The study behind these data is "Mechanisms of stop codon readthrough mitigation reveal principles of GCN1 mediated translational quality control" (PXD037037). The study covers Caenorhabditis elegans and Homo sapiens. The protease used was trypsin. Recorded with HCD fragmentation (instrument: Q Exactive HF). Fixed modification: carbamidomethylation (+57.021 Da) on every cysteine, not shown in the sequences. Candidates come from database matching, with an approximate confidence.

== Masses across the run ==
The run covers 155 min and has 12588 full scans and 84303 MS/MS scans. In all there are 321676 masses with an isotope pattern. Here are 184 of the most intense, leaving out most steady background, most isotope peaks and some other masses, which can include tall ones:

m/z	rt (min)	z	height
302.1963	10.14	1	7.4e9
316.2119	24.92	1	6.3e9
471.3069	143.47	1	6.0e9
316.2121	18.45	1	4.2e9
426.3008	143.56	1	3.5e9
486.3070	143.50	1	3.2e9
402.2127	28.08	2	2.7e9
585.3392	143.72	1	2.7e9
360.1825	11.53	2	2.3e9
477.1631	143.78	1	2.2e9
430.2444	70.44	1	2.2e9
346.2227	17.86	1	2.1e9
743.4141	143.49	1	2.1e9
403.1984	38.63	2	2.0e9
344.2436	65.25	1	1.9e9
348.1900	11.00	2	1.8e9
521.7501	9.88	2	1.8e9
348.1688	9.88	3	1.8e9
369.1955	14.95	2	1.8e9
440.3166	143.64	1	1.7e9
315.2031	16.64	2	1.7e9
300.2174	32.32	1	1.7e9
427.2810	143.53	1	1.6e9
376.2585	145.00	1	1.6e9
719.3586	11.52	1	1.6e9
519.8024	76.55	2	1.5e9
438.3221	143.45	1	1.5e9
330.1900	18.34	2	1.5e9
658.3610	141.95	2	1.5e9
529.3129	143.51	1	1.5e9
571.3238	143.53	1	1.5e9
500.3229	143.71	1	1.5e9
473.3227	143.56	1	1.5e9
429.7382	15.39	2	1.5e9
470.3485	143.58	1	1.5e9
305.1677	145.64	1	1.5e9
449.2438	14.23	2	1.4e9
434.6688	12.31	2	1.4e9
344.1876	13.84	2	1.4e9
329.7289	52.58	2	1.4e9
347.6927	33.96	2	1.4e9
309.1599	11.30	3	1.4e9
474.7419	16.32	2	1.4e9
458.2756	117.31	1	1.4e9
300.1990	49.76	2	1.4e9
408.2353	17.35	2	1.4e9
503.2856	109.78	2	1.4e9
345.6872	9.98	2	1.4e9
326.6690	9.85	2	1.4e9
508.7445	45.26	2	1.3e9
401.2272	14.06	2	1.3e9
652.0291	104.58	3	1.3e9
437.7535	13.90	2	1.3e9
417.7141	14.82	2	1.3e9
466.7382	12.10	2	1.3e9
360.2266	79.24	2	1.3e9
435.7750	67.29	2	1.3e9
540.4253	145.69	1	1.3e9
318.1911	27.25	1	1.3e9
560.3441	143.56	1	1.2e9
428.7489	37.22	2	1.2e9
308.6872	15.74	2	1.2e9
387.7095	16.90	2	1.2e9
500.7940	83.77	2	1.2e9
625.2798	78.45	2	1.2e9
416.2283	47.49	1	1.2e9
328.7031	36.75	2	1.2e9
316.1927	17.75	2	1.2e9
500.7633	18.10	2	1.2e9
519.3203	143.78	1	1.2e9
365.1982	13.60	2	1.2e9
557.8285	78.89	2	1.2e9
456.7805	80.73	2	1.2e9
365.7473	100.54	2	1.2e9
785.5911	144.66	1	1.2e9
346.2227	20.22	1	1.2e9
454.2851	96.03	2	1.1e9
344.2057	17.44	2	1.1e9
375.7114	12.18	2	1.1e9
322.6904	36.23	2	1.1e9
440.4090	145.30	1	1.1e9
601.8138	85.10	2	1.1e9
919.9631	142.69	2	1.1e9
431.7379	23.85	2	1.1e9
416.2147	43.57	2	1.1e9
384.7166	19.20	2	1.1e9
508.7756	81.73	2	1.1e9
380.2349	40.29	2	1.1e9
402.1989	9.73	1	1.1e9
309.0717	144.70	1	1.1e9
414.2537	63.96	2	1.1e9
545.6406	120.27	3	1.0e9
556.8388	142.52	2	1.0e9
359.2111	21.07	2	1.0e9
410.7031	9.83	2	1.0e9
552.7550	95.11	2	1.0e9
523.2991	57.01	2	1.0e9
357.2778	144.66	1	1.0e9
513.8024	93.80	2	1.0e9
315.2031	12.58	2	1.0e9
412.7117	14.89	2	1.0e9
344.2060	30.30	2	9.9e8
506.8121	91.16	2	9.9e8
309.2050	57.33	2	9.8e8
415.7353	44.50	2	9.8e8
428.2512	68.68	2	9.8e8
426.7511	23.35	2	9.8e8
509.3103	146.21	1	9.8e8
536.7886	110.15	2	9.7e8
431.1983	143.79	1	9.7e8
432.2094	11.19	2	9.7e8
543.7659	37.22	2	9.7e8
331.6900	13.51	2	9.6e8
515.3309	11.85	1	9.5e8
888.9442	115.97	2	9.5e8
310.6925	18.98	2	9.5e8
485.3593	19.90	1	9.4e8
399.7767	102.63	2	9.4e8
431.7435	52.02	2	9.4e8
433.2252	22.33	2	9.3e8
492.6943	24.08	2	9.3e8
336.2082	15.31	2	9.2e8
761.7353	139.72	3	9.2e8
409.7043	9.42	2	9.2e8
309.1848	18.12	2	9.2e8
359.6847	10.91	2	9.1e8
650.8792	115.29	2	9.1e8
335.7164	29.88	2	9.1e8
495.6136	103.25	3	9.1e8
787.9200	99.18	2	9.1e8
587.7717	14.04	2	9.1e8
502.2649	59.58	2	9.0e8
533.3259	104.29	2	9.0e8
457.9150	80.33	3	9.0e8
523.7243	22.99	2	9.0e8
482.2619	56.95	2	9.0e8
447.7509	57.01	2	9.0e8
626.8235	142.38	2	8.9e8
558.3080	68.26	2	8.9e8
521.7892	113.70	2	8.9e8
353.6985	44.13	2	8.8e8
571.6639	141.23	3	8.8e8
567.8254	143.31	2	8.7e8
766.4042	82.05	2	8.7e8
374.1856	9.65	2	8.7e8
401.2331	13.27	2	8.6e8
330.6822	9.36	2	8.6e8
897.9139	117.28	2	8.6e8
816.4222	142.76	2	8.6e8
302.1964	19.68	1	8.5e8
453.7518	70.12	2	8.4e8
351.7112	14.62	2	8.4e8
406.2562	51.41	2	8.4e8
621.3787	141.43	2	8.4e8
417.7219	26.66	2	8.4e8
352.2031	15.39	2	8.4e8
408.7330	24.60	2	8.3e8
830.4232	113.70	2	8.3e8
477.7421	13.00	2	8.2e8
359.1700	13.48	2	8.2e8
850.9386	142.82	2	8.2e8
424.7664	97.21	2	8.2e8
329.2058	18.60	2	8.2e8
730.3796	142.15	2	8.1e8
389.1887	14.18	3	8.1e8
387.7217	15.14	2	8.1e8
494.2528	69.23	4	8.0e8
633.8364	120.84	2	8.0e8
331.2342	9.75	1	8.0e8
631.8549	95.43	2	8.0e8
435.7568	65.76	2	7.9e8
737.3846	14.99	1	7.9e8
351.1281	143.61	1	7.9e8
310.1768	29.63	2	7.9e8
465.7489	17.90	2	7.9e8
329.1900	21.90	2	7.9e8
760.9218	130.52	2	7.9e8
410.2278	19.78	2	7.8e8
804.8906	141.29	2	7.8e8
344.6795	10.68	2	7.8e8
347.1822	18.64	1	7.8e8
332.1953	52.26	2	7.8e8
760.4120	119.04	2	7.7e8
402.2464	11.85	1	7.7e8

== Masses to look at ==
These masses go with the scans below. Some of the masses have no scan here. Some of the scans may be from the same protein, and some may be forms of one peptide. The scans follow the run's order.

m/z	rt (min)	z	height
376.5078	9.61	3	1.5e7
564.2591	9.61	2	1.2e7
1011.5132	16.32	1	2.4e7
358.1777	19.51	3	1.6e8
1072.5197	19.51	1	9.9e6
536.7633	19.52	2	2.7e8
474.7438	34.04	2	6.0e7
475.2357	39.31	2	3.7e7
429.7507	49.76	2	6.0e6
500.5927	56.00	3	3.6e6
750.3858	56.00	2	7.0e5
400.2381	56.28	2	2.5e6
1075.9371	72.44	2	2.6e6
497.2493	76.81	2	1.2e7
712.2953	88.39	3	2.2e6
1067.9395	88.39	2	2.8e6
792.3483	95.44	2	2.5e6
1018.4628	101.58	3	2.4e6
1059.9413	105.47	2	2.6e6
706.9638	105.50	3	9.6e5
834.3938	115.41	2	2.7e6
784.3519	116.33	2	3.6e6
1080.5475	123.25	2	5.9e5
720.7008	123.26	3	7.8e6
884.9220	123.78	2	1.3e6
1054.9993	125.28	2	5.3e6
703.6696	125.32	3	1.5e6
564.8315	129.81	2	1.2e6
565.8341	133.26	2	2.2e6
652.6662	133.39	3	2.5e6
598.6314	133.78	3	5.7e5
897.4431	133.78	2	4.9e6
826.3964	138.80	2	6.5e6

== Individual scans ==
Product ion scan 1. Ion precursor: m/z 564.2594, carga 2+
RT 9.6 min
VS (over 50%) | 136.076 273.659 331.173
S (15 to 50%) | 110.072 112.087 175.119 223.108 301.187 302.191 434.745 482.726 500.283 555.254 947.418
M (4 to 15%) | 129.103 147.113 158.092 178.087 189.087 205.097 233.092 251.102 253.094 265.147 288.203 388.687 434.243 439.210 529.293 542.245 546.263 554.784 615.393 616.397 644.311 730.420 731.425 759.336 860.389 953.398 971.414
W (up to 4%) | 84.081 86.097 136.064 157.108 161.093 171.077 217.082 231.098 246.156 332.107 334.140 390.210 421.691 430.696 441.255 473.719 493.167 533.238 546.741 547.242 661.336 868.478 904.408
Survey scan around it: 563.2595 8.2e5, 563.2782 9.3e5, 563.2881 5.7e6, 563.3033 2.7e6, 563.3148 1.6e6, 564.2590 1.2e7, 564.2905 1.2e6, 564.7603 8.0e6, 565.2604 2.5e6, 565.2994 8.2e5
Annotation:
| m/z | ion |
|---|---|
| 136.076 | immonium Y |
| 273.659 | y4^2 |
| 331.173 | y5^2 |
| 175.119 | y1 |
| 223.108 | a2 |
| 482.726 | y8^2 |
| 555.254 | precursor-18^2 |
| 112.087 | immonium R-17 |
| 947.418 | y8-17 |
| 251.102 | b2 |
| 439.210 | y7^2 |
| 860.389 | y7-17 |
| 759.336 | y6-17 |
| 644.311 | y5-17 |
| 233.092 | b2-18 |
| 388.687 | y6^2 |
| 265.147 | y4-17^2 |
| 953.398 | b8 |
| 189.087 | int(ST) |
| 158.092 | y1-17 |
| 430.696 | y7-17^2 |
| 217.082 | int(TD) |
| 473.719 | y8-18^2 |
| 661.336 | y5 |
| 171.077 | int(ST-18) |
| 157.108 | y1-18 |
| 334.140 | b3-18 |
| 161.093 | int(ST-28) |
| 332.107 | int(TDD) |
Candidates:
  YSTDDNTRR | 0.99
Protein: Peptidase_M13_N domain-containing protein (nep-17, O45569)

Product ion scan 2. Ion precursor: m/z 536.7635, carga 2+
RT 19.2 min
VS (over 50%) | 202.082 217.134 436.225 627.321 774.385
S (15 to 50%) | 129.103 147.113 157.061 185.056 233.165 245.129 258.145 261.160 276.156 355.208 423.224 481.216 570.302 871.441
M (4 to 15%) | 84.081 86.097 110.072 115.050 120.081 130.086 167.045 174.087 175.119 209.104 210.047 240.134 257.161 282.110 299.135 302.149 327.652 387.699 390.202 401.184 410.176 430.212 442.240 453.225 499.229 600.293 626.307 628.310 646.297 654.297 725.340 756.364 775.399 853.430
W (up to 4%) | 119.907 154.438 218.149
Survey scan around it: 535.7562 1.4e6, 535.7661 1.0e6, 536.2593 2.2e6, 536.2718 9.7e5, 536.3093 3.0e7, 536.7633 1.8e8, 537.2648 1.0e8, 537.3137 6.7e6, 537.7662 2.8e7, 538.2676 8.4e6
Annotation:
| m/z | ion |
|---|---|
| 627.321 | y7 |
| 217.134 | int(PF-28) |
| 436.225 | y9^2 |
| 202.082 | b2 |
| 774.385 | y8 |
| 871.441 | y9 |
| 147.113 | y1 |
| 245.129 | int(PF) |
| 185.056 | b2-17 |
| 570.302 | y6 |
| 129.103 | y1-18 |
| 355.208 | y3 |
| 115.050 | int(GG) |
| 174.087 | a2 |
| 120.081 | immonium F |
| 442.240 | y4 |
| 299.135 | b3 |
| 130.086 | y1-17 |
| 84.081 | immonium K-17 |
| 853.430 | y9-18 |
| 209.104 | int(HA) |
| 282.110 | b3-17 |
| 302.149 | int(PFG) |
| 110.072 | immonium H |
| 387.699 | y8^2 |
| 430.212 | int(PFGGA) |
| 218.149 | y2 |
Candidates:
  SNPFGGASHAK | 0.99
Protein: Small ribosomal subunit protein uS12 (rps-23, Q19877)

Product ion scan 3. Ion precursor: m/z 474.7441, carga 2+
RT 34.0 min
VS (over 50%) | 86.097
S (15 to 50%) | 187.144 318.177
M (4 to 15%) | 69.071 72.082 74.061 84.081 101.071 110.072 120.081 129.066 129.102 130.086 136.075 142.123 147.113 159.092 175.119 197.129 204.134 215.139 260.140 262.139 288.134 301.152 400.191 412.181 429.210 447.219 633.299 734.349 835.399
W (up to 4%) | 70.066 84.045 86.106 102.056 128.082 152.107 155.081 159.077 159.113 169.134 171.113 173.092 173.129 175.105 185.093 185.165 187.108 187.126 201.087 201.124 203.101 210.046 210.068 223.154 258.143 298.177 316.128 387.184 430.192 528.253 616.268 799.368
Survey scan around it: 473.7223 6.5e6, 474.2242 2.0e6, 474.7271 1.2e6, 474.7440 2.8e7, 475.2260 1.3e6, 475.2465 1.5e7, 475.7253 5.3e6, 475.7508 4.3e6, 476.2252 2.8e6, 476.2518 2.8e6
Annotation:
| m/z | ion |
|---|---|
| 86.097 | immonium L/I |
| 187.144 | a2 |
| 318.177 | y3 |
| 129.102 | y1-18 |
| 447.219 | y4 |
| 734.349 | y6 |
| 215.139 | b2 |
| 633.299 | y5 |
| 147.113 | y1 |
| 197.129 | b2-18 |
| 84.081 | immonium K-17 |
| 159.092 | immonium W |
| 288.134 | int(TW) |
| 204.134 | y2 |
| 835.399 | y7 |
| 429.210 | y4-18 |
| 130.086 | y1-17 |
| 74.061 | immonium T |
| 260.140 | int(TW-28) |
| 301.152 | y3-17 |
| 84.045 | immonium E-18 |
| 430.192 | y4-17 |
| 316.128 | int(WE) |
| 616.268 | y5-17 |
| 185.093 | int(TT-18) |
| 187.108 | y2-17 |
| 102.056 | immonium E |
| 203.101 | int(TT) |
| 298.177 | b3-18 |
Candidates:
  ITTWENGK | 0.99
Protein: ATP synthase subunit epsilon, mitochondrial (hpo-18, O16298)

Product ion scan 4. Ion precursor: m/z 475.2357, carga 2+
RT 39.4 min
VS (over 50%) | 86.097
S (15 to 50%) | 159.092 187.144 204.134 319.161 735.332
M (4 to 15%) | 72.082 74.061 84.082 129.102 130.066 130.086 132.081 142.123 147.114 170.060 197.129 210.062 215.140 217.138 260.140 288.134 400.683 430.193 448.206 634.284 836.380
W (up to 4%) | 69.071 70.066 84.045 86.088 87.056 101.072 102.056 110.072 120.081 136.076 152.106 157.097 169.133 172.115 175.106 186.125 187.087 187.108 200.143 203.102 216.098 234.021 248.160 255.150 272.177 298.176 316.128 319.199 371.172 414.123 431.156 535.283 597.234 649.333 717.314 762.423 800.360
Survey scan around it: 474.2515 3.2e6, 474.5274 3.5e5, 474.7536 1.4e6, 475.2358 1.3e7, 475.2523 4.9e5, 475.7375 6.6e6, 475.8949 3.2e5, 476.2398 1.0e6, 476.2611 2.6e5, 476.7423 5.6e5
Compared with scan 3, the neutral mass is about 0.98 Da heavier. Shared peaks include that scan's b2, y1 and y2. Moved by the same mass: that scan's y3 to 319.161, y4 to 448.206, y5 to 634.284, y6 to 735.332, y7 to 836.380.
Annotation:
| m/z | ion |
|---|---|
| 86.097 | immonium L/I |
| 187.144 | a2 |
| 204.134 | y2 |
| 319.161 | y3 |
| 735.332 | y6 |
| 159.092 | immonium W |
| 448.206 | y4 |
| 215.140 | b2 |
| 634.284 | y5 |
| 260.140 | int(TW-28) |
| 836.380 | y7 |
| 129.102 | y1-18 |
| 430.193 | y4-18 |
| 197.129 | b2-18 |
| 147.114 | y1 |
| 84.082 | immonium K-17 |
| 288.134 | int(TW) |
| 74.061 | immonium T |
| 130.086 | y1-17 |
| 431.156 | int(WEN[Deamidated]) |
| 298.176 | b3-18 |
| 84.045 | immonium E-18 |
| 102.056 | immonium E |
| 316.128 | int(WE) |
| 186.125 | y2-18 |
| 203.102 | int(TT) |
| 187.108 | y2-17 |
| 175.106 | int(TT-28) |
| 717.314 | y6-18 |
Candidates:
  ITTWEN[Deamidated]GK | 0.99
Protein: ATP synthase subunit epsilon, mitochondrial (hpo-18, O16298)

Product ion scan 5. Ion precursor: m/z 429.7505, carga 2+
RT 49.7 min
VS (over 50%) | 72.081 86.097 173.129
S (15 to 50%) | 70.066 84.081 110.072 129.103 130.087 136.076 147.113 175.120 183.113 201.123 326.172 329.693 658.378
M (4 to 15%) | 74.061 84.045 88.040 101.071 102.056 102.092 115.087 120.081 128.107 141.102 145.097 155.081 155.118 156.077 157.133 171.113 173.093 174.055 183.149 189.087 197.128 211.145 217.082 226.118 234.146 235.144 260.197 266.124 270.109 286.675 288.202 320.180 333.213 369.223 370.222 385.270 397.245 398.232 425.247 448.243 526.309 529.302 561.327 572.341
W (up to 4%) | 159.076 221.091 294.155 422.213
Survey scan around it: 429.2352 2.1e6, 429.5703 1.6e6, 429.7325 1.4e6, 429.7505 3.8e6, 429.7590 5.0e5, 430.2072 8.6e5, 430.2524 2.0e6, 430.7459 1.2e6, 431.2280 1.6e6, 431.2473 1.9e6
Annotation:
| m/z | ion |
|---|---|
| 173.129 | a2 |
| 86.097 | immonium L/I |
| 72.081 | immonium V |
| 70.066 | immonium P |
| 129.103 | y1-18 |
| 201.123 | b2 |
| 183.113 | b2-18 |
| 147.113 | y1 |
| 329.693 | y6^2 |
| 84.081 | immonium K-17 |
| 130.087 | y1-17 |
| 326.172 | int(PLD) |
| 658.378 | y6 |
| 183.149 | int(PL-28) |
| 74.061 | a1 |
| 448.243 | y4 |
| 561.327 | y5 |
| 211.145 | int(PL) |
| 234.146 | y2 |
| 333.213 | y3 |
| 88.040 | immonium D |
| 197.128 | int(VP) |
| 370.222 | y7-18^2 |
Candidates:
  TVPLDVSK | 0.99
Protein: Retinol dehydrogenase 7 (dhs-20, Q20012)

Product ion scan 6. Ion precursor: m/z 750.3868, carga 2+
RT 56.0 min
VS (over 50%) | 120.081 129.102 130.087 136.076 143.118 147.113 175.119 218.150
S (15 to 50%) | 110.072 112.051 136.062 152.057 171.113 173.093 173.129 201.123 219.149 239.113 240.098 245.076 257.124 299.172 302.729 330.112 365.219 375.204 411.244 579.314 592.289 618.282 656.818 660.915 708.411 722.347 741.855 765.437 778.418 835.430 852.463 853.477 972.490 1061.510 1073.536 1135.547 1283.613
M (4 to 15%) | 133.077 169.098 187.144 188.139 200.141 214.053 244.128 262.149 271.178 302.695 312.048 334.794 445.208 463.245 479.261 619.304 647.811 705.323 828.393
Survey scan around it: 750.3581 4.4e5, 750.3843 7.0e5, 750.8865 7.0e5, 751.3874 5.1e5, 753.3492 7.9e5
Annotation:
| m/z | ion |
|---|---|
| 120.081 | immonium F |
| 147.113 | y1 |
| 129.102 | y1-18 |
| 143.118 | a2 |
| 130.087 | y1-17 |
| 218.150 | y2 |
| 110.072 | immonium H |
| 171.113 | b2 |
| 835.430 | y7 |
| 722.347 | y6 |
| 299.172 | b3 |
| 972.490 | y8 |
| 656.818 | y11-17^2 |
| 1073.536 | y9 |
| 1135.547 | b10 |
| 778.418 | b7 |
| 201.123 | y2-17 |
| 257.124 | int(QQ) |
| 239.113 | int(TH) |
| 365.219 | y3 |
| 479.261 | y4 |
| 705.323 | y6-17 |
| 200.141 | y2-18 |
| 271.178 | a3 |
Candidates:
  GLQQTHINENFAK | 0.99
Protein: Uncharacterized protein T27F2.1 (T27F2.1, Q22836)

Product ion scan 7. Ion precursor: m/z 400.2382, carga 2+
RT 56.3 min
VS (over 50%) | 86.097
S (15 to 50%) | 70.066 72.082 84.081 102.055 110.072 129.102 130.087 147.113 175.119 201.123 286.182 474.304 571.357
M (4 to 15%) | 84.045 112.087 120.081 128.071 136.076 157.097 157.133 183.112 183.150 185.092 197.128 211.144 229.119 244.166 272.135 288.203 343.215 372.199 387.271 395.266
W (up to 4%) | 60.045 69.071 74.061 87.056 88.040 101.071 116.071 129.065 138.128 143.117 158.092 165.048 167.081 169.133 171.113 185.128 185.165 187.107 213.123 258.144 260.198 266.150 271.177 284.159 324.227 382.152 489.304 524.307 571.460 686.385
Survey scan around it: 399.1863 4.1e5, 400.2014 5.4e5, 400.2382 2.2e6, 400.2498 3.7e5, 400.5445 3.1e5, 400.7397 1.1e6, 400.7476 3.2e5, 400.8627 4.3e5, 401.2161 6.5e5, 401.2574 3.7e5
Annotation:
| m/z | ion |
|---|---|
| 86.097 | immonium L/I |
| 70.066 | immonium P |
| 571.357 | y5 |
| 286.182 | y5^2 |
| 474.304 | y4 |
| 201.123 | a2 |
| 72.082 | immonium V |
| 175.119 | y1 |
| 229.119 | b2 |
| 387.271 | y3 |
| 185.092 | int(PS) |
| 157.097 | int(PS-28) |
| 288.203 | y2 |
| 112.087 | immonium R-17 |
| 686.385 | y6 |
| 271.177 | y2-17 |
| 158.092 | y1-17 |
| 88.040 | immonium D |
| 284.159 | int(PSV) |
| 266.150 | int(PSV-18) |
| 167.081 | int(PS-18) |
| 187.107 | int(SV) |
| 60.045 | immonium S |
Candidates:
  IDPSVIR | 0.50
  IDPSVLR | 0.50
These differ only by I and L, which have the same mass.
Protein: Uncharacterized protein B0495.9 (B0495.9, Q09218) (or a close relative)

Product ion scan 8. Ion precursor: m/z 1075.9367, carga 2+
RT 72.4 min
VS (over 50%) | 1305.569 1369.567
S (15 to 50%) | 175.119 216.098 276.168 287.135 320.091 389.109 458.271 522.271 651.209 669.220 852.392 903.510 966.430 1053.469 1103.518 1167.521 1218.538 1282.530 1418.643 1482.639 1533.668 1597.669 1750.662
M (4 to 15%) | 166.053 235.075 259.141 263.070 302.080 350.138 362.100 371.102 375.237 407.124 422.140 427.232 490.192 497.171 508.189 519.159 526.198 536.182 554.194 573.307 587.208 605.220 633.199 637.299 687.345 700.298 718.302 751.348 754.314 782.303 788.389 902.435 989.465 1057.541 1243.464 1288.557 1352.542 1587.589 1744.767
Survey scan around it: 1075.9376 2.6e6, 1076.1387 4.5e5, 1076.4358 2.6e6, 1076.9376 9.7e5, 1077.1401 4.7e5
Annotation:
| m/z | ion |
|---|---|
| 1369.567 | y12 |
| 1305.569 | y12-64 |
| 216.098 | int(NT) |
| 320.091 | b3 |
| 175.119 | y1 |
| 1597.669 | y14 |
| 276.168 | y2 |
| 651.209 | b6-18 |
| 1282.530 | y11 |
| 1482.639 | y13 |
| 669.220 | b6 |
| 458.271 | y4-64 |
| 1167.521 | y10 |
| 522.271 | y4 |
| 1218.538 | y11-64 |
| 1053.469 | y9 |
| 389.109 | b4-18 |
| 852.392 | y7 |
| 966.430 | y8 |
| 687.345 | y6-64 |
| 751.348 | y6 |
| 536.182 | b5-18 |
| 497.171 | int(DM[Oxidation]SF) |
| 407.124 | b4 |
| 902.435 | y8-64 |
| 375.237 | y3 |
| 235.075 | int(M[Oxidation]S) |
| 605.220 | b6-64 |
| 989.465 | y9-64 |
| 526.198 | a5 |
| 1352.542 | y12-17 |
| 718.302 | b7-64 |
| 782.303 | b7 |
| 263.070 | int(DM[Oxidation]) |
| 490.192 | b5-64 |
| 637.299 | y5 |
| 754.314 | a7 |
| 350.138 | int(SFD) |
| 302.080 | b3-18 |
| 259.141 | y2-17 |
| 554.194 | b5 |
| 1744.767 | y15 |
| 788.389 | y7-64 |
Candidates:
  GDM[Oxidation]SFDISDNSNTNDM[Oxidation]VTR | 0.99
Protein: Peptidase_M13_N domain-containing protein (nep-17, O45569)

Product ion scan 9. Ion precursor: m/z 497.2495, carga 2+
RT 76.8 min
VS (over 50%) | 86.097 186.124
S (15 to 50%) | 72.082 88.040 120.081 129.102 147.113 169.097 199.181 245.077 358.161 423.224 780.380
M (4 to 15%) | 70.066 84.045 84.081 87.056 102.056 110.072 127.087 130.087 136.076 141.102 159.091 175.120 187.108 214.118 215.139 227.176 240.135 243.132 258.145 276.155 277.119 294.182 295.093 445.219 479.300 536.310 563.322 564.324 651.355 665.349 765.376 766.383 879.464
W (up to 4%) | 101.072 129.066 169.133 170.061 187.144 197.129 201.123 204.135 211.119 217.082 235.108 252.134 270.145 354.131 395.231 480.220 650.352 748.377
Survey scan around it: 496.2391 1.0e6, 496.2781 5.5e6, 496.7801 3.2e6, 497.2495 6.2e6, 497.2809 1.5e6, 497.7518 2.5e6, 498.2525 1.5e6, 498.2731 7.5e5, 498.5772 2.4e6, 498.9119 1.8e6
Annotation:
| m/z | ion |
|---|---|
| 86.097 | immonium L/I |
| 186.124 | a2 |
| 147.113 | y1 |
| 72.082 | immonium V |
| 129.102 | y1-18 |
| 88.040 | immonium D |
| 423.224 | y3 |
| 780.380 | y6 |
| 120.081 | immonium F |
| 245.077 | int(DE) |
| 358.161 | int(DEL) |
| 258.145 | y2-18 |
| 130.087 | y1-17 |
| 276.155 | y2 |
| 84.081 | immonium K-17 |
| 87.056 | a1 |
| 214.118 | b2 |
| 536.310 | y4 |
| 102.056 | immonium E |
| 665.349 | y5 |
| 84.045 | immonium E-18 |
| 277.119 | int(FE) |
| 215.139 | int(EL-28) |
| 243.132 | int(EL) |
| 217.082 | int(DE-28) |
Candidates:
  NVDELFEK | 0.99
Protein: COP9 signalosome complex subunit 1 (csn-1, Q9GS00)
Apparently also in the isolation window: LLDSPATFK/2 at m/z 496.28, with b2 227.176, y2 294.182, y3 395.231, y5 563.322, y6 650.352, y7 765.376

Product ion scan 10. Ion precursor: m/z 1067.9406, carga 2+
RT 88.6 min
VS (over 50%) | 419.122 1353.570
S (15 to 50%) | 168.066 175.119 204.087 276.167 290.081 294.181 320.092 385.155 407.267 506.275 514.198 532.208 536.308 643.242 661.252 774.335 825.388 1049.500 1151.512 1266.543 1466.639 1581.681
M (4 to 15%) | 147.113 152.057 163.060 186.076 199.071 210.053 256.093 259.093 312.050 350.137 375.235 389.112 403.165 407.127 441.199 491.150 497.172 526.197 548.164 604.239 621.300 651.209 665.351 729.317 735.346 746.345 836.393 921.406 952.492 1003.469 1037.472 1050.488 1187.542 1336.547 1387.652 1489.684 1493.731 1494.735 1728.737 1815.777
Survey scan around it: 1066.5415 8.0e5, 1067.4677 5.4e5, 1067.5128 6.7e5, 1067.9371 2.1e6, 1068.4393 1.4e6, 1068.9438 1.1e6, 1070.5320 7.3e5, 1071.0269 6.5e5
Against scan 8, this peptide measures about 15.99 Da lighter. Shared peaks include that scan's b3, b4, y1, y2 and y3. Shifted by that mass: scan 8's y4 to 506.275, y5 to 621.300, y6 to 735.346, y7 to 836.393, y9 to 1037.472.
Annotation:
| m/z | ion |
|---|---|
| 1353.570 | y12 |
| 1581.681 | y14 |
| 1151.512 | y10 |
| 1466.639 | y13 |
| 320.092 | b3 |
| 1266.543 | y11 |
| 506.275 | y4 |
| 276.167 | y2 |
| 175.119 | y1 |
| 1037.472 | y9 |
| 735.346 | y6 |
| 407.127 | b4 |
| 1336.547 | y12-17 |
| 497.172 | int(DM[Oxidation]SF) |
| 389.112 | b4-18 |
| 651.209 | b6-18 |
| 1728.737 | y15 |
| 621.300 | y5 |
| 836.393 | y7 |
| 375.235 | y3 |
| 1815.777 | y16 |
| 350.137 | int(SFD) |
| 256.093 | b3-64 |
Candidates:
  GDM[Oxidation]SFDISDNSNTNDMVTR | 0.99
Protein: Peptidase_M13_N domain-containing protein (nep-17, O45569)

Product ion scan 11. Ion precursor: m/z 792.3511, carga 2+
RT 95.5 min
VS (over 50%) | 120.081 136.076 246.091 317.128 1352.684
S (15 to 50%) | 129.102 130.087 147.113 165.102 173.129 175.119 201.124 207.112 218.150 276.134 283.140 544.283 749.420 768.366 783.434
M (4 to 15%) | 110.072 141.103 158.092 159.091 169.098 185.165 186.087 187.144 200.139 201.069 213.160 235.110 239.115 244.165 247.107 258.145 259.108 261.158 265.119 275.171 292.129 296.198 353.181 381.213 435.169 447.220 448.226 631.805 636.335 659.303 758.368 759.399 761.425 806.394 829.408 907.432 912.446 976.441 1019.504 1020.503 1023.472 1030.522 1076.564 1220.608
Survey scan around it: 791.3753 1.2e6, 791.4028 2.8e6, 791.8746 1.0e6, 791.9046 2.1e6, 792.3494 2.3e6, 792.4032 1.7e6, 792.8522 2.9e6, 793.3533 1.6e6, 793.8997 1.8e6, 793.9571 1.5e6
Annotation:
| m/z | ion |
|---|---|
| 136.076 | immonium Y |
| 246.091 | b2 |
| 317.128 | b3 |
| 147.113 | y1 |
| 129.102 | y1-18 |
| 201.124 | y2-17 |
| 218.150 | y2 |
| 544.283 | y4 |
| 130.087 | y1-17 |
| 381.213 | y3 |
| 659.303 | y5 |
| 829.408 | y7 |
| 976.441 | y8 |
| 912.446 | y8-64 |
| 758.368 | y6 |
| 200.139 | y2-18 |
Candidates:
  MNAYQM[Oxidation]AVDYYAK | 0.99
Protein: Peptidase_M13_N domain-containing protein (nep-17, O45569)

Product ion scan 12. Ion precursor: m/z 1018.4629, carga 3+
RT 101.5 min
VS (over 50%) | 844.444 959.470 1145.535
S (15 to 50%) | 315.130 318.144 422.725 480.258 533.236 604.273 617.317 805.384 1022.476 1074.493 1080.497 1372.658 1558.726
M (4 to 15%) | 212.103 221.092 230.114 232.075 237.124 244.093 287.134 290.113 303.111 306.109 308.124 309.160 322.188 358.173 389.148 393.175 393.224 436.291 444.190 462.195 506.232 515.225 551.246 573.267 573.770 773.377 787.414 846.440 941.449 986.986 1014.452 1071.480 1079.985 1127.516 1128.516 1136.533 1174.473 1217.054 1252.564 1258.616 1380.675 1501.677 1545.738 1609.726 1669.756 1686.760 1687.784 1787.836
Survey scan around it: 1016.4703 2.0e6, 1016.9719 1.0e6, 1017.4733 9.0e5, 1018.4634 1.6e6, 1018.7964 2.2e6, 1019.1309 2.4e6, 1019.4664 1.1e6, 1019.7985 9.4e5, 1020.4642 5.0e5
Annotation:
| m/z | ion |
|---|---|
| 844.444 | y8 |
| 959.470 | y9 |
| 1145.535 | y11 |
| 1074.493 | y10 |
| 480.258 | y4 |
| 617.317 | y5 |
| 1558.726 | y15 |
| 315.130 | int(QGE) |
| 533.236 | b6-18 |
| 1372.658 | y13 |
| 318.144 | b3-18 |
| 422.725 | y8^2 |
| 604.273 | b7-18 |
| 1022.476 | y20^2 |
| 393.224 | y3 |
| 1787.836 | y17 |
| 1258.616 | y12 |
| 322.188 | y2 |
| 244.093 | int(EN) |
| 308.124 | int(YGS) |
| 462.195 | b5-18 |
| 287.134 | int(TQG) |
| 230.114 | int(QT) |
| 290.113 | int(YGS-18) |
| 389.148 | int(CID) |
| 221.092 | int(YG) |
| 1128.516 | y11-17 |
| 787.414 | y7 |
| 393.175 | b4 |
| 232.075 | int(AC) |
| 1079.985 | y21^2 |
| 1127.516 | y11-18 |
| 573.770 | y11^2 13C |
| 941.449 | y9-18 |
| 1071.480 | y21-17^2 |
| 303.111 | int(AAC) |
| 309.160 | y5^2 |
| 573.267 | y11^2 |
| 212.103 | int(QT-18) |
| 551.246 | b6 |
| 358.173 | int(QTQ) |
| 1136.533 | y22^2 |
| 1669.756 | y16-17 |
Candidates:
  ATYGSAACIDGAQTQGENIADN[Deamidated]GGIHSAFR | 0.99
Protein: Peptidase_M13_N domain-containing protein (nep-17, O45569)

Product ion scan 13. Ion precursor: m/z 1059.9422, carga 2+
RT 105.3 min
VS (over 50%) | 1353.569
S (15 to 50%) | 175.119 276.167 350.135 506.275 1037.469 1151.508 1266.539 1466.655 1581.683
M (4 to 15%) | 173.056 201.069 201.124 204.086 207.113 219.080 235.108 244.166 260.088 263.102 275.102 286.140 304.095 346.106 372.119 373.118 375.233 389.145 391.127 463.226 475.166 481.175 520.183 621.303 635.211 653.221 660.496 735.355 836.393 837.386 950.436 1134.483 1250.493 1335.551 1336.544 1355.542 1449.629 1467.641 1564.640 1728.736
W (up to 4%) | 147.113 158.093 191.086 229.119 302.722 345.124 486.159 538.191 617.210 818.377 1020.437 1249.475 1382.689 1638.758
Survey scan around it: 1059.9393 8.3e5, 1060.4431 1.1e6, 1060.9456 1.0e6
Relative to scan 10, the neutral mass is about 16.00 Da lighter. The peaks in common include scan 10's y7, y9, y10, y11, y12, y13, y14 and y15. Moved by the same mass: scan 10's b3 to 304.095, b4 to 391.127.
Annotation:
| m/z | ion |
|---|---|
| 1353.569 | y12 |
| 506.275 | y4 |
| 1151.508 | y10 |
| 1581.683 | y14 |
| 1266.539 | y11 |
| 1466.655 | y13 |
| 276.167 | y2 |
| 350.135 | int(SFD) |
| 1037.469 | y9 |
| 175.119 | y1 |
| 1336.544 | y12-17 |
| 373.118 | b4-18 |
| 481.175 | int(DMSF) |
| 391.127 | b4 |
| 950.436 | y8 |
| 219.080 | int(MS) |
| 836.393 | y7 |
| 304.095 | b3 |
| 375.233 | y3 |
| 201.124 | int(IS) |
| 653.221 | b6 |
| 1335.551 | y12-18 |
| 1728.736 | y15 |
| 207.113 | int(SF-28) |
| 235.108 | int(SF) |
| 621.303 | y5 |
| 635.211 | b6-18 |
| 1564.640 | y14-17 |
| 263.102 | int(FD) |
| 1449.629 | y13-17 |
| 520.183 | b5-18 |
| 201.069 | int(MS-18) |
| 1134.483 | y10-17 |
| 173.056 | b2 |
| 229.119 | int(DI) |
| 158.093 | y1-17 |
| 538.191 | b5 |
| 1020.437 | y9-17 |
| 191.086 | int(MS-28) |
| 818.377 | y7-18 |
Candidates:
  GDMSFDISDNSNTNDMVTR | 0.99
Protein: Peptidase_M13_N domain-containing protein (nep-17, O45569)

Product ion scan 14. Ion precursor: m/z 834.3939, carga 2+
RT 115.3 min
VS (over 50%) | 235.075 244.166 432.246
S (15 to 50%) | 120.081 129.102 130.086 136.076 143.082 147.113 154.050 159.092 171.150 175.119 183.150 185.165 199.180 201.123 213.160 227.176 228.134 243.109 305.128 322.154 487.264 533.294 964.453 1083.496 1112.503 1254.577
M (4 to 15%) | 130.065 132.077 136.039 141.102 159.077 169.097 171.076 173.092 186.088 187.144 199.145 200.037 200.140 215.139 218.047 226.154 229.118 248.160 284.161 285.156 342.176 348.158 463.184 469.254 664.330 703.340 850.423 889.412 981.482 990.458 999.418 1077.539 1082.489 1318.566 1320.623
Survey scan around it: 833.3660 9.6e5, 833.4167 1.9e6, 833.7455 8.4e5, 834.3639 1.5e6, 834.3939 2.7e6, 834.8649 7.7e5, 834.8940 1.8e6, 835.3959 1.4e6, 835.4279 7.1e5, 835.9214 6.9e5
Annotation:
| m/z | ion |
|---|---|
| 432.246 | y4 |
| 235.075 | b2 |
| 147.113 | y1 |
| 533.294 | y5 |
| 129.102 | y1-18 |
| 159.092 | immonium W |
| 964.453 | y8 |
| 130.086 | y1-17 |
| 664.330 | y6 |
| 850.423 | y7 |
| 248.160 | y2 |
| 171.076 | b2-64 |
| 1077.539 | y9 |
| 1320.623 | y11 |
| 463.184 | b4 |
| 348.158 | b3 |
| 284.161 | b3-64 |
Candidates:
  SM[Oxidation]IDQLNWMTPSTK | 0.99
Protein: Peptidase_M13_N domain-containing protein (nep-17, O45569)

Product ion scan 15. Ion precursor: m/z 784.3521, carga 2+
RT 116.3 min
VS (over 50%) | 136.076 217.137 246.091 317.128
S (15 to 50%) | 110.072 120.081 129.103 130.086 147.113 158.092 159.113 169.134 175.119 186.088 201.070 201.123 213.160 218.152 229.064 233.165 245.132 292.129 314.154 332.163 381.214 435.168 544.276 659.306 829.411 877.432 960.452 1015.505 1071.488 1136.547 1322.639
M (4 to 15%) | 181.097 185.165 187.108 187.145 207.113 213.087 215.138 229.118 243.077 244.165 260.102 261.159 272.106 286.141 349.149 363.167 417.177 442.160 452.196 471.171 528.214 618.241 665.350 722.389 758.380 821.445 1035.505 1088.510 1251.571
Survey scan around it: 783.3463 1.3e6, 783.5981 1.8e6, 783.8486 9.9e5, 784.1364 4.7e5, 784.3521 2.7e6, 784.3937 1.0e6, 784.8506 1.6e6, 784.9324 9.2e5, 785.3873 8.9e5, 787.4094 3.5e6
Relative to scan 11, this peptide measures about 16.00 Da lighter. The peaks in common include scan 11's b3, y1, y2, y3, y4, y5, y6 and y7. Shifted by that mass: scan 11's y8 to 960.452.
Annotation:
| m/z | ion |
|---|---|
| 246.091 | b2 |
| 317.128 | b3 |
| 136.076 | immonium Y |
| 147.113 | y1 |
| 129.103 | y1-18 |
| 960.452 | y8 |
| 829.411 | y7 |
| 218.152 | y2 |
| 544.276 | y4 |
| 381.214 | y3 |
| 659.306 | y5 |
| 130.086 | y1-17 |
| 229.064 | b2-17 |
| 158.092 | int(NA-28) |
| 292.129 | int(YQ) |
| 201.123 | y2-17 |
| 186.088 | int(NA) |
| 1071.488 | y9-17 |
| 1088.510 | y9 |
| 758.380 | y6 |
| 286.141 | int(AVD) |
| 363.167 | int(AYQ) |
| 1251.571 | y10 |
| 442.160 | int(DYY) |
| 349.149 | int(NAY) |
Candidates:
  MNAYQMAVDYYAK | 0.99
Protein: Peptidase_M13_N domain-containing protein (nep-17, O45569)

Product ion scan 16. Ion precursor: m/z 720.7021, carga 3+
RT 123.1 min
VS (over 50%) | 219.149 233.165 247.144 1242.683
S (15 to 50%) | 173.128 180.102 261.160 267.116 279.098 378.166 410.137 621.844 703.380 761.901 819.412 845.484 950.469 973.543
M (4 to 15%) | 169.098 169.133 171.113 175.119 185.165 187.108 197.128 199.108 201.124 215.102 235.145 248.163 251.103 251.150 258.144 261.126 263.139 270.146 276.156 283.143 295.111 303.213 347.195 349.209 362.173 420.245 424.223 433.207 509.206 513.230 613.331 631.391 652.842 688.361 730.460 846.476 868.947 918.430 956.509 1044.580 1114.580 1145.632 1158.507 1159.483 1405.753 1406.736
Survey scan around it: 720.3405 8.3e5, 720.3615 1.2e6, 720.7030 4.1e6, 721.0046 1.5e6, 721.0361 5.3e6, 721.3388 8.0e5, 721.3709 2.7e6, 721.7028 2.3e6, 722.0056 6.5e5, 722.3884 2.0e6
Annotation:
| m/z | ion |
|---|---|
| 219.149 | a2 |
| 1242.683 | y11 |
| 247.144 | b2 |
| 621.844 | y11^2 |
| 378.166 | int(VDY) |
| 279.098 | int(DY) |
| 703.380 | y12^2 |
| 410.137 | int(DYM) |
| 267.116 | int(YM-28) |
| 173.128 | int(VT-28) |
| 845.484 | y7 |
| 973.543 | y8 |
| 1044.580 | y9 |
| 730.460 | y6 |
| 251.103 | int(DY-28) |
| 295.111 | int(YM) |
| 631.391 | y5 |
| 1145.632 | y10 |
| 362.173 | int(FVD) |
| 1405.753 | y12 |
| 201.124 | int(VT) |
| 199.108 | int(PT) |
| 171.113 | int(PT-28) |
| 261.126 | int(YP) |
| 187.108 | int(VD-28) |
| 215.102 | int(VD) |
| 513.230 | int(PTAQD) |
| 270.146 | int(PTA) |
| 303.213 | y2 |
| 956.509 | y8-17 |
| 509.206 | int(VDYM) |
| 613.331 | y11-17^2 |
| 433.207 | int(YPTA) |
Candidates:
  VFVDYMYPTAQDVTNIRK | 0.99
Protein: Peptidase_M13_N domain-containing protein (nep-17, O45569)

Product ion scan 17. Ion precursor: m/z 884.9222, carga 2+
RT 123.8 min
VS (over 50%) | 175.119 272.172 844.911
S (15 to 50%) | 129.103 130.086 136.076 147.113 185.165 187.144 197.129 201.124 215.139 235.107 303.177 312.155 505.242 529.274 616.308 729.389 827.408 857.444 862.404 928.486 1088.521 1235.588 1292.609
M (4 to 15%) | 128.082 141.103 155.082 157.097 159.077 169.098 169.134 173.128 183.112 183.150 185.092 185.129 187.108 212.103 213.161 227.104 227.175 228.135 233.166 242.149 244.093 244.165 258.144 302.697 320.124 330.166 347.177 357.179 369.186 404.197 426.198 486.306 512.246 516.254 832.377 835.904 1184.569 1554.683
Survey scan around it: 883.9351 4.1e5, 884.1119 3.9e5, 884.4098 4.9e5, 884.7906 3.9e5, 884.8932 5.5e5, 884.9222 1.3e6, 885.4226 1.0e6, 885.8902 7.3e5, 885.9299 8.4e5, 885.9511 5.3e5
Annotation:
| m/z | ion |
|---|---|
| 175.119 | y1 |
| 1088.521 | y9 |
| 616.308 | y5 |
| 1292.609 | y11 |
| 529.274 | y4 |
| 1235.588 | y10 |
| 928.486 | y8 |
| 215.139 | b2 |
| 312.155 | b3-18 |
| 729.389 | y6 |
| 303.177 | y2 |
| 857.444 | y7 |
| 187.144 | a2 |
| 197.129 | b2-18 |
| 330.166 | b3 |
| 512.246 | y4-17 |
| 1554.683 | y13 |
| 320.124 | int(DFG) |
Candidates:
  LTDFGFCAQLSPEQR | 0.99
Protein: Serine/threonine-protein kinase pak-1 (pak-1, Q17850)

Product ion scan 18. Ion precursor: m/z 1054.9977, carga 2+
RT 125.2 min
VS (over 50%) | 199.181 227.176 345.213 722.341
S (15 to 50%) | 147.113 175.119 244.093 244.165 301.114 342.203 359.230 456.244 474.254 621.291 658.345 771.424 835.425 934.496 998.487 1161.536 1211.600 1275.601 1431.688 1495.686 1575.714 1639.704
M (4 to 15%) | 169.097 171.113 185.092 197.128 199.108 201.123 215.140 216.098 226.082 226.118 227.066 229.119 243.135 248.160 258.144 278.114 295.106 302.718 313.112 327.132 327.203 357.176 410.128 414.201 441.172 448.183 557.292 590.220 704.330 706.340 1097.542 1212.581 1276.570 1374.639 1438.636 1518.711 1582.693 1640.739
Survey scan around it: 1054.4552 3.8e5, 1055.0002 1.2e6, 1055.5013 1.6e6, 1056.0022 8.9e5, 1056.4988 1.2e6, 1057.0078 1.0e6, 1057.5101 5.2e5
Annotation:
| m/z | ion |
|---|---|
| 345.213 | y3 |
| 199.181 | a2 |
| 722.341 | y6 |
| 227.176 | b2 |
| 998.487 | y8 |
| 244.093 | int(DQ) |
| 835.425 | y7 |
| 342.203 | b3 |
| 1275.601 | y10 |
| 1161.536 | y9 |
| 658.345 | y6-64 |
| 147.113 | y1 |
| 1495.686 | y12 |
| 1211.600 | y10-64 |
| 1431.688 | y12-64 |
| 456.244 | y4-18 |
| 474.254 | y4 |
| 301.114 | int(DQG) |
| 771.424 | y7-64 |
| 621.291 | y5 |
| 248.160 | y2 |
| 357.176 | int(LDQ) |
| 327.203 | y3-18 |
| 229.119 | int(LD) |
| 1438.636 | y11 |
| 1582.693 | y13 |
| 199.108 | int(PT) |
| 201.123 | int(LD-28) |
| 278.114 | int(YN) |
| 215.140 | int(IT) |
| 557.292 | y5-64 |
| 216.098 | int(DQ-28) |
| 327.132 | int(YY) |
| 197.128 | int(IT-18) |
| 704.330 | y6-18 |
| 1518.711 | y13-64 |
| 414.201 | int(LDQG) |
| 171.113 | int(PT-28) |
Candidates:
  LLDQGSGYNYYITM[Oxidation]EPTK | 0.99
Protein: Peptidase_M13_N domain-containing protein (nep-17, O45569)

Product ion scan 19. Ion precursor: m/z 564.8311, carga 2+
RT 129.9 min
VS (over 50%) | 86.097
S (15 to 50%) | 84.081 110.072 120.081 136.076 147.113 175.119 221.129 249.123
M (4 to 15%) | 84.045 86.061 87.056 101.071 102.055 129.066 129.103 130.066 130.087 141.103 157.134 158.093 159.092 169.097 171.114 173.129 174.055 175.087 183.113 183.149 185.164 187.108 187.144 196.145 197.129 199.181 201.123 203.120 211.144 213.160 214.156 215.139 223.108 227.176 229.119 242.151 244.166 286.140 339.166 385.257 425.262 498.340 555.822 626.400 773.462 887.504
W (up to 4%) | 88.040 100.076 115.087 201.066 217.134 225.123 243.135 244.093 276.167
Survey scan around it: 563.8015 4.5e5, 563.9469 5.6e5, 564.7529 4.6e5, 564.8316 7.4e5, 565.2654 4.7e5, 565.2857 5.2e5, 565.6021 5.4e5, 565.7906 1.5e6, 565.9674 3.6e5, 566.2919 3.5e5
Annotation:
| m/z | ion |
|---|---|
| 86.097 | immonium L/I |
| 120.081 | immonium F |
| 175.119 | y1 |
| 385.257 | y3 |
| 101.071 | a1 |
| 84.045 | immonium Q-17 |
| 887.504 | y7 |
| 214.156 | a2 |
| 87.056 | immonium N |
| 339.166 | b3-17 |
| 498.340 | y4 |
| 773.462 | y6 |
| 242.151 | b2 |
| 626.400 | y5 |
| 158.093 | y1-17 |
| 555.822 | precursor-18^2 |
| 225.123 | b2-17 |
Candidates:
  QLNFQIPLR | 0.99
Protein: COP9 signalosome complex subunit 1 (csn-1, Q9GS00)

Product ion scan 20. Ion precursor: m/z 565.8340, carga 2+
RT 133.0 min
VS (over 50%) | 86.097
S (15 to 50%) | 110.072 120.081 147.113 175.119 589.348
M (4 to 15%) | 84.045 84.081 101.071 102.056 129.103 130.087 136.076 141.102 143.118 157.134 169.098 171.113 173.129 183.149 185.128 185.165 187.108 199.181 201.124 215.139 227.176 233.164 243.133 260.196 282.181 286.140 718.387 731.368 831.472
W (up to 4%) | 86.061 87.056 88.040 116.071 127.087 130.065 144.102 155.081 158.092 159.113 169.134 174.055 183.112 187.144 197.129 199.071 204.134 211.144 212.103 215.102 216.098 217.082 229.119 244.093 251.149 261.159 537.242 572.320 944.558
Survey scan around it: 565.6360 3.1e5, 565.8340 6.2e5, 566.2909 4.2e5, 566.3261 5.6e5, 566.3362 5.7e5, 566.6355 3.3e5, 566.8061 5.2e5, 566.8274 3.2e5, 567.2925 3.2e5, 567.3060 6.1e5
Annotation:
| m/z | ion |
|---|---|
| 86.097 | immonium L/I |
| 120.081 | immonium F |
| 589.348 | y5 |
| 175.119 | y1 |
| 201.124 | int(SI) |
| 199.181 | int(IL-28) |
| 102.056 | immonium E |
| 187.108 | b2 |
| 831.472 | y7 |
| 282.181 | b3-18 |
| 84.045 | immonium E-18 |
| 227.176 | int(IL) |
| 243.133 | int(LE) |
| 173.129 | int(SI-28) |
| 215.139 | int(LE-28) |
| 718.387 | y6 |
| 233.164 | int(IF-28) |
| 169.098 | b2-18 |
| 143.118 | int(GI-28) |
| 171.113 | int(GI) |
| 944.558 | y8 |
| 159.113 | a2 |
| 261.159 | int(IF) |
| 183.112 | int(SI-18) |
| 572.320 | y5-17 |
| 155.081 | int(PG) |
| 127.087 | int(PG-28) |
| 158.092 | y1-17 |
Candidates:
  VSILEPGIFR | 0.99
Protein: Retinol dehydrogenase 7 (dhs-20, Q20012)

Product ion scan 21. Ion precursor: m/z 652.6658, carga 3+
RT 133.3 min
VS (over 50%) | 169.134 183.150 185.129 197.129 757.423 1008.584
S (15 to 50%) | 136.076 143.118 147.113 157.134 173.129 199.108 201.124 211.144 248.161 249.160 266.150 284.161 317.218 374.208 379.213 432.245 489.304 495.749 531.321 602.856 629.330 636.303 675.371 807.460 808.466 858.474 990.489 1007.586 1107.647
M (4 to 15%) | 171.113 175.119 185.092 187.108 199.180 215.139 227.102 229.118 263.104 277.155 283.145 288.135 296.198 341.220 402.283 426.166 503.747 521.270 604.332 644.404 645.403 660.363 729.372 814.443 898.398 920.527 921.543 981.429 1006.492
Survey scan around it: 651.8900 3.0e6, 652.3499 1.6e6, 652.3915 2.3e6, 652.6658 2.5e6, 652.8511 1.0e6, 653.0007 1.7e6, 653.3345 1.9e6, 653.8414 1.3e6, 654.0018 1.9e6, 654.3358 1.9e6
Annotation:
| m/z | ion |
|---|---|
| 757.423 | y6 |
| 183.150 | a2 |
| 136.076 | immonium Y |
| 147.113 | y1 |
| 858.474 | y7 |
| 211.144 | b2 |
| 379.213 | y6^2 |
| 531.321 | y4 |
| 636.303 | b5 |
| 374.208 | b3 |
| 898.398 | b7 |
| 660.363 | y5 |
| 426.166 | int(YFD) |
| 402.283 | y3 |
| 981.429 | b8-18 |
| 521.270 | b4 |
Candidates:
  PIYFDFDTVTPEEVRK | 0.99
Protein: Phospholipid/glycerol acyltransferase domain-containing protein (CELE_Y38C1AA.1, H2KZW7)

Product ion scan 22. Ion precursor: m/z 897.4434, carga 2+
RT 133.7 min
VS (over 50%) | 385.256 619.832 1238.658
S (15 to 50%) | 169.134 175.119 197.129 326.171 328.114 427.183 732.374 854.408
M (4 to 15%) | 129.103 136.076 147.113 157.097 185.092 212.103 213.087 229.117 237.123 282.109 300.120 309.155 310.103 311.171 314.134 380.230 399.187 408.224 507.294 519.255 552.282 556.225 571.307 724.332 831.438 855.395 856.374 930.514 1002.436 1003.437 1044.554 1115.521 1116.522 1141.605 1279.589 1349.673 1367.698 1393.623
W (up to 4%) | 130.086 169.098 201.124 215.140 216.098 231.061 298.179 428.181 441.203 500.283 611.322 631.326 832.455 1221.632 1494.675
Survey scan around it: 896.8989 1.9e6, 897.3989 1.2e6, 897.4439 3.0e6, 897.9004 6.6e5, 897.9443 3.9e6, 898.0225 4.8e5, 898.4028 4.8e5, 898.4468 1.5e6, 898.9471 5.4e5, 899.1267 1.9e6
Annotation:
| m/z | ion |
|---|---|
| 1238.658 | y11 |
| 619.832 | y11^2 |
| 385.256 | y3 |
| 328.114 | b3 |
| 326.171 | int(PVE) |
| 169.134 | int(PV-28) |
| 197.129 | int(PV) |
| 175.119 | y1 |
| 427.183 | b4 |
| 732.374 | y6 |
| 556.225 | b5 |
| 1141.605 | y10 |
| 831.438 | y7 |
| 1367.698 | y12 |
| 399.187 | a4 |
| 571.307 | y10^2 |
| 213.087 | int(DP) |
| 212.103 | int(PN) |
| 408.224 | int(PPNV) |
| 300.120 | a3 |
| 185.092 | int(DP-28) |
| 311.171 | int(PNV) |
| 507.294 | int(PPNVV) |
| 310.103 | b3-18 |
| 930.514 | y8 |
| 1044.554 | y9 |
| 309.155 | int(PPN) |
| 229.117 | int(VE) |
| 231.061 | b2 |
| 500.283 | y4 |
| 631.326 | y5 |
| 201.124 | int(VT) |
| 611.322 | y11-17^2 |
| 1221.632 | y11-17 |
Candidates:
  DDPVEPPNVVTMDPIR | 0.99
Protein: Ras-related protein rab-6.2 (rab-6.2, Q22782)

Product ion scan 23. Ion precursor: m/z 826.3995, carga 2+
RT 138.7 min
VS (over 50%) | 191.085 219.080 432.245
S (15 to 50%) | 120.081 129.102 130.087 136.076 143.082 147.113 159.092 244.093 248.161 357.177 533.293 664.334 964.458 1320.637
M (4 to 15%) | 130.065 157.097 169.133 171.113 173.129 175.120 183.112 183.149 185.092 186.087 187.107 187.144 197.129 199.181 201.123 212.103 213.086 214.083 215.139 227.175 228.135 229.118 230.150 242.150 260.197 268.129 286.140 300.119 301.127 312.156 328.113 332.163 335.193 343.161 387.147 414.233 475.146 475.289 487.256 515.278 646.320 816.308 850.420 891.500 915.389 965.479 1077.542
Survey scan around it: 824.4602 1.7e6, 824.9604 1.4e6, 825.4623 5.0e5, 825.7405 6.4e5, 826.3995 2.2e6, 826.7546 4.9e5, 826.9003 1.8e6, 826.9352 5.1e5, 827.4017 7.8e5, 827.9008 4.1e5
Compared with scan 14, this peptide measures about 15.99 Da lighter. The peaks in common include scan 14's y2, y4, y5, y6, y7, y8, y9 and y11. Shifted by that mass: scan 14's b2 to 219.080, b3 to 332.163.
Annotation:
| m/z | ion |
|---|---|
| 432.245 | y4 |
| 219.080 | b2 |
| 191.085 | a2 |
| 533.293 | y5 |
| 147.113 | y1 |
| 964.458 | y8 |
| 129.102 | y1-18 |
| 248.161 | y2 |
| 244.093 | int(DQ) |
| 664.334 | y6 |
| 159.092 | immonium W |
| 357.177 | int(IDQ) |
| 1320.637 | y11 |
| 130.087 | y1-17 |
| 1077.542 | y9 |
| 201.123 | int(ID-28) |
| 850.420 | y7 |
| 185.092 | int(PS) |
| 332.163 | b3 |
| 228.135 | int(LN) |
| 229.118 | int(ID) |
| 335.193 | y3 |
| 414.233 | y4-18 |
| 268.129 | int(TPS-18) |
| 230.150 | y2-18 |
| 286.140 | int(TPS) |
| 515.278 | y5-18 |
| 242.150 | int(QL) |
| 157.097 | int(PS-28) |
| 301.127 | int(NW) |
| 646.320 | y6-18 |
Candidates:
  SMIDQLNWMTPSTK | 0.99
Protein: Peptidase_M13_N domain-containing protein (nep-17, O45569)

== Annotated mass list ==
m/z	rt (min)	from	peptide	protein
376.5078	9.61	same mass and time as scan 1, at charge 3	YSTDDNTRR	nep-17
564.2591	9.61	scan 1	YSTDDNTRR	nep-17
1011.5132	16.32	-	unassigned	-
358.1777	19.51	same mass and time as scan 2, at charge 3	SNPFGGASHAK	rps-23
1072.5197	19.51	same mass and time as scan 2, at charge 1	SNPFGGASHAK	rps-23
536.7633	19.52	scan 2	SNPFGGASHAK	rps-23
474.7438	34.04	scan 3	ITTWENGK	hpo-18
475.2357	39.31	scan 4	ITTWEN[Deamidated]GK	hpo-18
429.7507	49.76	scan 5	TVPLDVSK	dhs-20
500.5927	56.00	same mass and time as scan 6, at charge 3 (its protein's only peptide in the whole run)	GLQQTHINENFAK	T27F2.1 (rests on one peptide)
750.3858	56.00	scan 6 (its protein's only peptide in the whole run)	GLQQTHINENFAK	T27F2.1 (rests on one peptide)
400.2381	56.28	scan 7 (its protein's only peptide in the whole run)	IDPSVIR (I or L uncertain)	B0495.9 (or a close relative) (rests on one peptide)
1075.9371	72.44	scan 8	GDM[Oxidation]SFDISDNSNTNDM[Oxidation]VTR	nep-17
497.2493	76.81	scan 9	NVDELFEK	csn-1
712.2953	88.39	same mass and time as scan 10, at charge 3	GDM[Oxidation]SFDISDNSNTNDMVTR	nep-17
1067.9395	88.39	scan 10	GDM[Oxidation]SFDISDNSNTNDMVTR	nep-17
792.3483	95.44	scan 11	MNAYQM[Oxidation]AVDYYAK	nep-17
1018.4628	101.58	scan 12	ATYGSAACIDGAQTQGENIADN[Deamidated]GGIHSAFR	nep-17
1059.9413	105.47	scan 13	GDMSFDISDNSNTNDMVTR	nep-17
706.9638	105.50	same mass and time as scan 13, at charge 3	GDMSFDISDNSNTNDMVTR	nep-17
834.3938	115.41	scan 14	SM[Oxidation]IDQLNWMTPSTK	nep-17
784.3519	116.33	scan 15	MNAYQMAVDYYAK	nep-17
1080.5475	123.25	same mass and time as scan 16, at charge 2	VFVDYMYPTAQDVTNIRK	nep-17
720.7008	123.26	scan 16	VFVDYMYPTAQDVTNIRK	nep-17
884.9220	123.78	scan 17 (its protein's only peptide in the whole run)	LTDFGFCAQLSPEQR	pak-1 (rests on one peptide)
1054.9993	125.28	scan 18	LLDQGSGYNYYITM[Oxidation]EPTK	nep-17
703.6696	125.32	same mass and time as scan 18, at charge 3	LLDQGSGYNYYITM[Oxidation]EPTK	nep-17
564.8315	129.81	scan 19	QLNFQIPLR	csn-1
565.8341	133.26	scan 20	VSILEPGIFR	dhs-20
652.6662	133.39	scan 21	PIYFDFDTVTPEEVRK	Phospholipid/glycerol acyltransferase domain-containing protein (H2KZW7)
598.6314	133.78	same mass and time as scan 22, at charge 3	DDPVEPPNVVTMDPIR	rab-6.2
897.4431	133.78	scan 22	DDPVEPPNVVTMDPIR	rab-6.2
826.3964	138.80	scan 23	SMIDQLNWMTPSTK	nep-17

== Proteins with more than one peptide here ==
- Scans 1, 8, 10, 11, 12, 13, 14, 15, 16, 18 and 23: 7 peptides of Peptidase_M13_N domain-containing protein (nep-17, O45569). These scans cover residues 128-146, 380-397, 528-541, 711-740, 866-878, 1096-1104 and 1246-1263 of its 1589 residues.
- Scans 5 and 20: 2 peptides of Retinol dehydrogenase 7 (dhs-20, Q20012). These scans cover residues 92-99 and 215-224 of its 342 residues.
- Scans 9 and 19: 2 peptides of COP9 signalosome complex subunit 1 (csn-1, Q9GS00). These scans cover residues 154-162 and 430-437 of its 601 residues.